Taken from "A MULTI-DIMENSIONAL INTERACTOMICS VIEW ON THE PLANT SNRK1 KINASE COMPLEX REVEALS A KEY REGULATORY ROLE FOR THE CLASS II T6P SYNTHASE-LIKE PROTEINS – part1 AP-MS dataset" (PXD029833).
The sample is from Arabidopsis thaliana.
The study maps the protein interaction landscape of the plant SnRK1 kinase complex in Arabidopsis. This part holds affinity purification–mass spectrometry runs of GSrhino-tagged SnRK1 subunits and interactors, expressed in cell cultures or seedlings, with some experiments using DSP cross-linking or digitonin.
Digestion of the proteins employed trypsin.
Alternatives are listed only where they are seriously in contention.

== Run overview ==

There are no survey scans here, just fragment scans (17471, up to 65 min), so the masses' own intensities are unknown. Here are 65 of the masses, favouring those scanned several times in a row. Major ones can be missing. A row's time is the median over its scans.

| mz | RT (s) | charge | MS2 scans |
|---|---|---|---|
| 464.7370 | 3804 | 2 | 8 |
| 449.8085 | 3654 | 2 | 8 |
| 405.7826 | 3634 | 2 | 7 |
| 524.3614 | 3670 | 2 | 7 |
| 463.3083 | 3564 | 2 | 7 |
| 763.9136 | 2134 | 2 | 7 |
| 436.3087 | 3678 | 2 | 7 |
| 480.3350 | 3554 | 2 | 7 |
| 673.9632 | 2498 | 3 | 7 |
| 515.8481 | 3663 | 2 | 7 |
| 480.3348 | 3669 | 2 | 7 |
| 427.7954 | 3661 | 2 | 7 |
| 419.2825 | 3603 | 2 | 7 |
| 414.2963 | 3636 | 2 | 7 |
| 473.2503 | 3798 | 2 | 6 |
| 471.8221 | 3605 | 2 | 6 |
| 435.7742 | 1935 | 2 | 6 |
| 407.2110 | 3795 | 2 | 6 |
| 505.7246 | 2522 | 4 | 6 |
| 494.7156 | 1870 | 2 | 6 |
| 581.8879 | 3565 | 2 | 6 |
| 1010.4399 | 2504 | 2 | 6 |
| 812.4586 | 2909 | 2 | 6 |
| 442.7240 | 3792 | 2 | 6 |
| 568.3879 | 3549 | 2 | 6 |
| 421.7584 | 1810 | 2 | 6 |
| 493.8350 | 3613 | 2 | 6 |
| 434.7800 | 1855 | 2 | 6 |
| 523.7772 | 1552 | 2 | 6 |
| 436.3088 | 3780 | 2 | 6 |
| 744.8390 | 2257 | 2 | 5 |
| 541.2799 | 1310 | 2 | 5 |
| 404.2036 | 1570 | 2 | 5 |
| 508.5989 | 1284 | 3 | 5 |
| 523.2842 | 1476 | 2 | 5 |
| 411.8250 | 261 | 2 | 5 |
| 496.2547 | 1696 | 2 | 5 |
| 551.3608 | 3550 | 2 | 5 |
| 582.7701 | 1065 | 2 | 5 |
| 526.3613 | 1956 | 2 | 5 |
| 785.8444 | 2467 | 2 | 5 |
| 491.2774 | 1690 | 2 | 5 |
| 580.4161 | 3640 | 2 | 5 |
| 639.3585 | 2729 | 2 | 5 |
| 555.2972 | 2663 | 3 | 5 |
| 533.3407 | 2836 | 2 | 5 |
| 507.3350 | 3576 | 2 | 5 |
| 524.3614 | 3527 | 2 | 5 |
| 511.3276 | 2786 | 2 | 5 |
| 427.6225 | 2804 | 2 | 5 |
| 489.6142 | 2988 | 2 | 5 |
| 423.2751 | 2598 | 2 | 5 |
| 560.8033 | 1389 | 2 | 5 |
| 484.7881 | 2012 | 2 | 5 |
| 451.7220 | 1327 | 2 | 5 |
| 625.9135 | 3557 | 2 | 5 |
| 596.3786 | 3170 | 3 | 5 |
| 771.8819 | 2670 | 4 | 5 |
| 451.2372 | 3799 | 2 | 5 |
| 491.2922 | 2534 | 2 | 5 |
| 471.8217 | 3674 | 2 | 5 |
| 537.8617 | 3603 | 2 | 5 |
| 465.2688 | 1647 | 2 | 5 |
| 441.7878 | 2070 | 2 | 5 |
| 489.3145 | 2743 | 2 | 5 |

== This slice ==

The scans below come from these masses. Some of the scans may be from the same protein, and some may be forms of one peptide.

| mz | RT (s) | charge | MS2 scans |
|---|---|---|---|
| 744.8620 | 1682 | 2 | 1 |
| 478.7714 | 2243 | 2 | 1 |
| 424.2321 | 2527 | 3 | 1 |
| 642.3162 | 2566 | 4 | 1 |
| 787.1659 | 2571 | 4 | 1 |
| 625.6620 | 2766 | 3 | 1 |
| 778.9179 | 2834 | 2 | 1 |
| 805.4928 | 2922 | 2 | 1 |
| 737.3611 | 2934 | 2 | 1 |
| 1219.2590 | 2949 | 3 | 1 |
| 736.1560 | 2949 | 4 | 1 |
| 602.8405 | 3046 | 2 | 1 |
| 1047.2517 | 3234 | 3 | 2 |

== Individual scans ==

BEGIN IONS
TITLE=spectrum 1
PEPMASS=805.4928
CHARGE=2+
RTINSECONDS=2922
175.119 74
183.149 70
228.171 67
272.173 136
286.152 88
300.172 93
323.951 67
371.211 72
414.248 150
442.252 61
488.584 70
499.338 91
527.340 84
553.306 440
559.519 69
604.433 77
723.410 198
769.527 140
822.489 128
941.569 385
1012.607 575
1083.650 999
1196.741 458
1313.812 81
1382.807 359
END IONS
Peak assignments:
* 175.12 = y(1)
* 769.53 = y(7)
* 941.57 = y(9)
* 1012.61 = y(10)
* 1083.65 = y(11)
* 1196.74 = y(12)
* 1382.81 = y(13)
* 228.17 = b(2)
* 414.25 = b(3)
* 527.34 = b(4)
* 499.34 = a(4)
* 272.17 = int WI-28
* 286.15 = int VW
* 300.17 = int WI
Ranking:
- KVWIAAGDIVLVGLR: 0.99
Protein: a variant or close relative of Eukaryotic translation initiation factor 4C (MXH1.2, F4K1D3)

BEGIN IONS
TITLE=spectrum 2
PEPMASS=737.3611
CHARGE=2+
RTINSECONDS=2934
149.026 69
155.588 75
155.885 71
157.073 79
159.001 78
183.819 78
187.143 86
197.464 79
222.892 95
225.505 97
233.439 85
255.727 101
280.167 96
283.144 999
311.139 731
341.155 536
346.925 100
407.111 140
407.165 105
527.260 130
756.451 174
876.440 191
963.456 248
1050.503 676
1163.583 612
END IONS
Peak assignments:
* 341.16 = y(3)
* 876.44 = y(8)
* 963.46 = y(9)
* 1050.50 = y(10)
* 1163.58 = y(11)
* 311.14 = b(2)
* 283.14 = a(2)
Ranking:
- YFLSSGFAFLHAN: 0.90
Protein: ATP synthase subunit delta', mitochondrial (At5g47030, Q96252)

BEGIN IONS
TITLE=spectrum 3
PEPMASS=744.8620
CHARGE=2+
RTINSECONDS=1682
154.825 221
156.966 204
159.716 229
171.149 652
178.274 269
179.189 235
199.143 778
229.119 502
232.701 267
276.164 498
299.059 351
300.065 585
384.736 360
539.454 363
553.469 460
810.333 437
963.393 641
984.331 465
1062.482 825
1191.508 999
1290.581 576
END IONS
Peak assignments:
* 276.16 = y(2)
* 963.39 = y(8)
* 1062.48 = y(9)
* 1191.51 = y(10)
* 1290.58 = y(11)
* 199.14 = b(2)
* 171.15 = a(2)
* 229.12 = int VE
Ranking:
- VVVEVEQEDADTR: 0.90
Protein: Protein MAK16 homolog (At1g23280, F4I4Q1)

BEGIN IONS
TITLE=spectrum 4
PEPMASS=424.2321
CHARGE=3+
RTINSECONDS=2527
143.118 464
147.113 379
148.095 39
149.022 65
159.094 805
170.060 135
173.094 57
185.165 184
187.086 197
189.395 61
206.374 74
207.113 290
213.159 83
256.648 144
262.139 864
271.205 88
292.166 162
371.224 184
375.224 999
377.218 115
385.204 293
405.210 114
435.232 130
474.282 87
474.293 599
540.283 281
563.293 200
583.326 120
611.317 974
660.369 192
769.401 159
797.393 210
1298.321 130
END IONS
Peak assignments:
* 147.11 = y(1)
* 262.14 = y(2)
* 375.22 = y(3)
* 474.29 = y(4)
* 660.37 = y(5)
* 377.22 = b(3)
* 540.28 = b(4)
* 611.32 = b(5)
* 797.39 = b(6)
* 583.33 = y(9)-18^2
* 207.11 = a(2)
* 769.40 = a(6)
* 185.17 = int VL-28
* 213.16 = int VL
* 563.29 = int K(+14.02)YAW
* 159.09 = immonium W
Ranking:
- SFK(+14.02)YAWVLDK: 0.85
Protein: Elongation factor 1-alpha 1 (A1, P0DH99)

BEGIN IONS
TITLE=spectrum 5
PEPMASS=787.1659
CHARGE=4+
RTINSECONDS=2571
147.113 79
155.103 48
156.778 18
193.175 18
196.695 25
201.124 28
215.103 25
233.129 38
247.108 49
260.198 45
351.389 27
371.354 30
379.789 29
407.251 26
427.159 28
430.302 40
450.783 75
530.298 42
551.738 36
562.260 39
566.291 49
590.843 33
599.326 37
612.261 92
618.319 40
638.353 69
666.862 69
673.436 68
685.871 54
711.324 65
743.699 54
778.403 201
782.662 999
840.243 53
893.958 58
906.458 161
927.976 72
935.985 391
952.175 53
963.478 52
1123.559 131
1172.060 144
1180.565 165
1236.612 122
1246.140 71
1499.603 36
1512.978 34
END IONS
Peak assignments:
* 147.11 = y(1)
* 260.20 = y(2)
* 430.30 = y(4)
* 673.44 = y(6)
* 450.78 = y(8)^2
* 638.35 = y(11)^2
* 666.86 = y(12)^2
* 952.18 = y(26)^3
* 935.99 = b(17)^2
* 1123.56 = b(20)^2
* 1180.57 = b(21)^2
* 1172.06 = b(21)-17^2
* 782.66 = precursor-18^4
* 215.10 = int DV
Ranking:
- QYDGSGRPYPRPLVQVGPYDNLKDVALK: 0.90
Protein: Sucrose nonfermenting 4-like protein (SNF4, Q944A6)

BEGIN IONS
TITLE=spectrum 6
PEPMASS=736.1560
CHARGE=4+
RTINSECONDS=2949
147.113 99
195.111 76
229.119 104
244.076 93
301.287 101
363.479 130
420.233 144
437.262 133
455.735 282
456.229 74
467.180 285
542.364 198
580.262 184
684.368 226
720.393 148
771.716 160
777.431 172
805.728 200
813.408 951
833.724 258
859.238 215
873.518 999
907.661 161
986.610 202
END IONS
Peak assignments:
* 147.11 = y(1)
* 542.36 = y(5)
* 873.52 = y(8)
* 437.26 = y(8)^2
* 986.61 = y(9)
* 684.37 = b(6)
* 813.41 = b(7)
* 455.74 = b(8)^2
Ranking:
- ILREDGEPVGYNDALITVLPSFPGIKK: 0.90

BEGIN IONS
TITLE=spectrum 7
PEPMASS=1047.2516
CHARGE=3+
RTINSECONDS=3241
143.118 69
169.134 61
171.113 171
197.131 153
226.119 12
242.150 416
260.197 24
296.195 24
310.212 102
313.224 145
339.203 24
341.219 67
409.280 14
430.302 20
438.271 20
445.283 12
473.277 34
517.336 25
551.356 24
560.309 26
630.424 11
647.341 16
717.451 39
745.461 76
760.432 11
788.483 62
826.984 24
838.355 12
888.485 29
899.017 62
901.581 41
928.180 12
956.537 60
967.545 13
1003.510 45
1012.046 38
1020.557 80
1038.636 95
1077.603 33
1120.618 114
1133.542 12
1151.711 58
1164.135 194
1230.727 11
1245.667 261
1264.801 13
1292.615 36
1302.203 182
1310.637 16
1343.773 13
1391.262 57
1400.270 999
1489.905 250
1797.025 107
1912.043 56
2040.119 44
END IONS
Peak assignments:
* 260.20 = y(2)
* 430.30 = y(4)
* 517.34 = y(5)
* 630.42 = y(6)
* 717.45 = y(7)
* 788.48 = y(8)
* 901.58 = y(9)
* 1038.64 = y(10)
* 1151.71 = y(11)
* 1264.80 = y(12)
* 1489.91 = y(14)
* 745.46 = y(14)^2
* 826.98 = y(15)^2
* 1797.03 = y(17)
* 899.02 = y(17)^2
* 1912.04 = y(18)
* 956.54 = y(18)^2
* 2040.12 = y(19)
* 1020.56 = y(19)^2
* 1120.62 = y(21)^2
* 1164.14 = y(22)^2
* 1245.67 = y(23)^2
* 1302.20 = y(24)^2
* 1400.27 = y(26)^2
* 171.11 = b(2)
* 242.15 = b(3)
* 341.22 = b(4)
* 438.27 = b(5)
* 1012.05 = y(19)-17^2
* 1391.26 = y(26)-18^2
* 143.12 = a(2)
* 313.22 = a(4)
* 226.12 = int PQ
* 296.20 = int VPV
* 310.21 = int PVI
* 339.20 = int PQL
* 409.28 = int VPVI
* 473.28 = int PVIY
* 560.31 = int PVIYS
* 647.34 = int PVIYSS
Ranking:
- VAAVPVIYSSLQDGSYPQLLHLASLSGILK: 0.99
Protein: Sucrose nonfermenting 4-like protein (SNF4, Q944A6)

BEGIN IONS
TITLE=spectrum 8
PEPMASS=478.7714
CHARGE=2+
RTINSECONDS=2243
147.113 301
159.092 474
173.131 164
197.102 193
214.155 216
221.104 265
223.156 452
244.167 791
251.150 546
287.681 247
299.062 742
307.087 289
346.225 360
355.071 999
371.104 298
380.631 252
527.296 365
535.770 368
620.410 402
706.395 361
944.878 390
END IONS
Peak assignments:
* 147.11 = y(1)
* 244.17 = y(2)
* 706.40 = y(5)
* 251.15 = b(2)
* 527.30 = b(4)
* 346.23 = b(3)-18
* 223.16 = a(2)
* 159.09 = immonium W
Ranking:
- HLLYWPK: 0.95
Protein: Protein MAK16 homolog (At1g23280, F4I4Q1)

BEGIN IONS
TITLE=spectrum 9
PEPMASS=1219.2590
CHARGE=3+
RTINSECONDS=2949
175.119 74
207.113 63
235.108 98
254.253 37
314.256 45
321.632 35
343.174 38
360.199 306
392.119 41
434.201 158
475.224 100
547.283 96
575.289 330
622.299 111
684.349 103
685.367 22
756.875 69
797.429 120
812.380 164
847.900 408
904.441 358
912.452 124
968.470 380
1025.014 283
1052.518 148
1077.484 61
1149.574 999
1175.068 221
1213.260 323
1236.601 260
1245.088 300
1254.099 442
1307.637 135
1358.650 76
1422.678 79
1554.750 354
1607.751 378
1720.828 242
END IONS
Peak assignments:
* 175.12 = y(1)
* 360.20 = y(3)
* 475.22 = y(4)
* 622.30 = y(5)
* 1052.52 = y(9)
* 1149.57 = y(10)
* 575.29 = y(10)^2
* 1236.60 = y(11)
* 1307.64 = y(12)
* 1422.68 = y(13)
* 1607.75 = y(15)
* 1720.83 = y(16)
* 235.11 = b(2)
* 434.20 = b(4)
* 547.28 = b(5)
* 684.35 = b(6)
* 797.43 = b(7)
* 912.45 = b(8)
* 1358.65 = b(12)
* 812.38 = b(14)^2
* 847.90 = b(15)^2
* 904.44 = b(16)^2
* 968.47 = b(17)^2
* 1025.01 = b(18)^2
* 1175.07 = b(21)^2
* 1254.10 = b(23)^2
* 343.17 = y(3)-17
* 1245.09 = b(23)-18^2
* 207.11 = a(2)
* 1213.26 = precursor-18^3
Ranking:
- AYAQIHLDDMTVHQALQLGQDASPPYGIFN(+0.98)GQR: 0.98
Protein: Sucrose nonfermenting 4-like protein (SNF4, Q944A6)

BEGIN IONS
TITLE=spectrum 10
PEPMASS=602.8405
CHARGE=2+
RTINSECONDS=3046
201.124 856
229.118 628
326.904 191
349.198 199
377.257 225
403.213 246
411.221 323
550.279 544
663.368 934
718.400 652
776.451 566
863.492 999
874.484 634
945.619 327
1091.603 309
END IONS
Peak assignments:
* 403.21 = y(3)
* 550.28 = y(4)
* 663.37 = y(5)
* 776.45 = y(6)
* 863.49 = y(7)
* 1091.60 = y(9)
* 229.12 = b(2)
* 411.22 = b(4)-18
* 201.12 = a(2)
Ranking:
- LDLSIIFMPR: 0.99
Protein: Peptide methionine sulfoxide reductase B1, chloroplastic (MSRB1, Q9C8M2)

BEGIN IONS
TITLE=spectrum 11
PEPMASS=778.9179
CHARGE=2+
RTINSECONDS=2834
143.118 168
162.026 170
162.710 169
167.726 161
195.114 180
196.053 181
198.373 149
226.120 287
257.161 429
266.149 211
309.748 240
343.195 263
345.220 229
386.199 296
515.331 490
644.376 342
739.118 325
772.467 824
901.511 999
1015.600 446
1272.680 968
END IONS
Peak assignments:
* 515.33 = y(5)
* 644.38 = y(6)
* 772.47 = y(7)
* 901.51 = y(8)
* 1272.68 = y(11)
Ranking:
- GGGIEELEKEVAGLR: 0.90
Protein: Peroxisomal and mitochondrial division factor 2 (PMD2, Q9SHJ6)

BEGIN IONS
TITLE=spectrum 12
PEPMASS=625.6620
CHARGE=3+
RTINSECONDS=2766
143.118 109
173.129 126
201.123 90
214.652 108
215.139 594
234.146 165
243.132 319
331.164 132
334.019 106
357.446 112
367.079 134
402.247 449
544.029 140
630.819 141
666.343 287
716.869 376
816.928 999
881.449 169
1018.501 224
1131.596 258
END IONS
Peak assignments:
* 234.15 = y(2)
* 1018.50 = y(9)
* 1131.60 = y(10)
* 630.82 = y(11)^2
* 666.34 = y(12)^2
* 716.87 = y(13)^2
* 816.93 = y(15)^2
* 881.45 = y(16)^2
* 243.13 = b(2)
* 215.14 = a(2)
* 173.13 = int SL-28
* 201.12 = int SL
Ranking:
- IESLTAEIEELRGAESK: 0.99
Protein: Peroxisomal and mitochondrial division factor 2 (PMD2, Q9SHJ6)

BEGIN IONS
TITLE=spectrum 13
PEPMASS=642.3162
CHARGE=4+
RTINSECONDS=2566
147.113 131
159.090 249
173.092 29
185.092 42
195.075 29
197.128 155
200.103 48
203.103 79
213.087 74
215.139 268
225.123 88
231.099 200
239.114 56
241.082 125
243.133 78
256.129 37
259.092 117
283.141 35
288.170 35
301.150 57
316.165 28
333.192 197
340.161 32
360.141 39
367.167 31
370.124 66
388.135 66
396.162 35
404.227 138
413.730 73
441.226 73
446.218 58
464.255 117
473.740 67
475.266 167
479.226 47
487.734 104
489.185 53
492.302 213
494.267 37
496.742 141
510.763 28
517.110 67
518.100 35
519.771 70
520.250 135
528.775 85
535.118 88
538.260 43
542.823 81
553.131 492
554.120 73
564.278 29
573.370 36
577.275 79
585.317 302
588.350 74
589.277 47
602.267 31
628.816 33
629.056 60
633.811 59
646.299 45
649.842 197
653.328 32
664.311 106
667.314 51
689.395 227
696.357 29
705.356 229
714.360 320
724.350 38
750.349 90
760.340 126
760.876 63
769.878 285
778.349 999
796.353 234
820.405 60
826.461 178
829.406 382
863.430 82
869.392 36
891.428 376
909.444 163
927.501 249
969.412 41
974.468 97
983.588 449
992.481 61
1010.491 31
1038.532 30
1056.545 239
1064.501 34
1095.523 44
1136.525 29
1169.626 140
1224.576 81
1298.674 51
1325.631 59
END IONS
Peak assignments:
* 147.11 = y(1)
* 333.19 = y(2)
* 404.23 = y(3)
* 475.27 = y(4)
* 588.35 = y(5)
* 689.40 = y(6)
* 826.46 = y(7)
* 413.73 = y(7)^2
* 927.50 = y(8)
* 464.26 = y(8)^2
* 1056.55 = y(9)
* 528.78 = y(9)^2
* 1169.63 = y(10)
* 585.32 = y(10)^2
* 1298.67 = y(11)
* 649.84 = y(11)^2
* 714.36 = y(12)^2
* 829.41 = y(14)^2
* 243.13 = b(2)
* 538.26 = b(5)
* 796.35 = b(8)
* 909.44 = b(9)
* 1010.49 = b(10)
* 316.17 = y(2)-17
* 1038.53 = y(9)-18
* 519.77 = y(9)-18^2
* 705.36 = y(12)-18^2
* 769.88 = y(13)-18^2
* 820.41 = y(14)-18^2
* 225.12 = b(2)-18
* 520.25 = b(5)-18
* 577.28 = b(6)-18
* 664.31 = b(7)-18
* 778.35 = b(8)-18
* 891.43 = b(9)-18
* 446.22 = b(9)-18^2
* 992.48 = b(10)-18
* 496.74 = b(10)-18^2
* 215.14 = a(2)
* 203.10 = int TE-28
* 213.09 = int TE-18
* 231.10 = int TE
* 239.11 = int TH
* 241.08 = int EE-18
* 259.09 = int EE
* 340.16 = int THT
* 360.14 = int TEE
* 370.12 = int EEE-18
* 388.14 = int EEE
* 396.16 = int HGSN
* 489.19 = int TEEE
* 159.09 = immonium W
Ranking:
- ELGTHGSNLTEEELETHTIAAWK: 0.99
Protein: Sucrose nonfermenting 4-like protein (SNF4, Q944A6)

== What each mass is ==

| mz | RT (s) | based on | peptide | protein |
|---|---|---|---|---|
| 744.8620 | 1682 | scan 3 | VVVEVEQEDADTR | Protein MAK16 homolog (F4I4Q1) |
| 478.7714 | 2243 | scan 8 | HLLYWPK | Protein MAK16 homolog (F4I4Q1) |
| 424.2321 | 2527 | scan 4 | SFK(+14.02)YAWVLDK | A1 |
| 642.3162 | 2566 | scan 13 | ELGTHGSNLTEEELETHTIAAWK | SNF4 |
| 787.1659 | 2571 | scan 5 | QYDGSGRPYPRPLVQVGPYDNLKDVALK | SNF4 |
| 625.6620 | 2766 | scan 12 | IESLTAEIEELRGAESK | PMD2 |
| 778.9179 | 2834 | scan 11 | GGGIEELEKEVAGLR | PMD2 |
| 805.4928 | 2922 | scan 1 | KVWIAAGDIVLVGLR | a variant or close relative of MXH1.2 |
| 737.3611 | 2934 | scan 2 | YFLSSGFAFLHAN | At5g47030 |
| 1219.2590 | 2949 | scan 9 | AYAQIHLDDMTVHQALQLGQDASPPYGIFN(+0.98)GQR | SNF4 |
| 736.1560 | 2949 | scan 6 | ILREDGEPVGYNDALITVLPSFPGIKK | - |
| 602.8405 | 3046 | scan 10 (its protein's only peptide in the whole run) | LDLSIIFMPR | MSRB1 (rests on one peptide) |
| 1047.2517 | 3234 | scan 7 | VAAVPVIYSSLQDGSYPQLLHLASLSGILK | SNF4 |

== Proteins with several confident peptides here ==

- Scans 3 and 8: 2 peptides of Protein MAK16 homolog (At1g23280, F4I4Q1). These scans cover residues 96-102 and 283-295 of its 303 residues.
- Scans 5, 7, 9 and 13: 4 peptides of Sucrose nonfermenting 4-like protein (SNF4, Q944A6). These scans cover residues 221-243, 252-279, 285-314 and 404-436 of its 487 residues.
- Scans 11 and 12: 2 peptides of Peroxisomal and mitochondrial division factor 2 (PMD2, Q9SHJ6). These scans cover residues 59-75 and 143-157 of its 323 residues.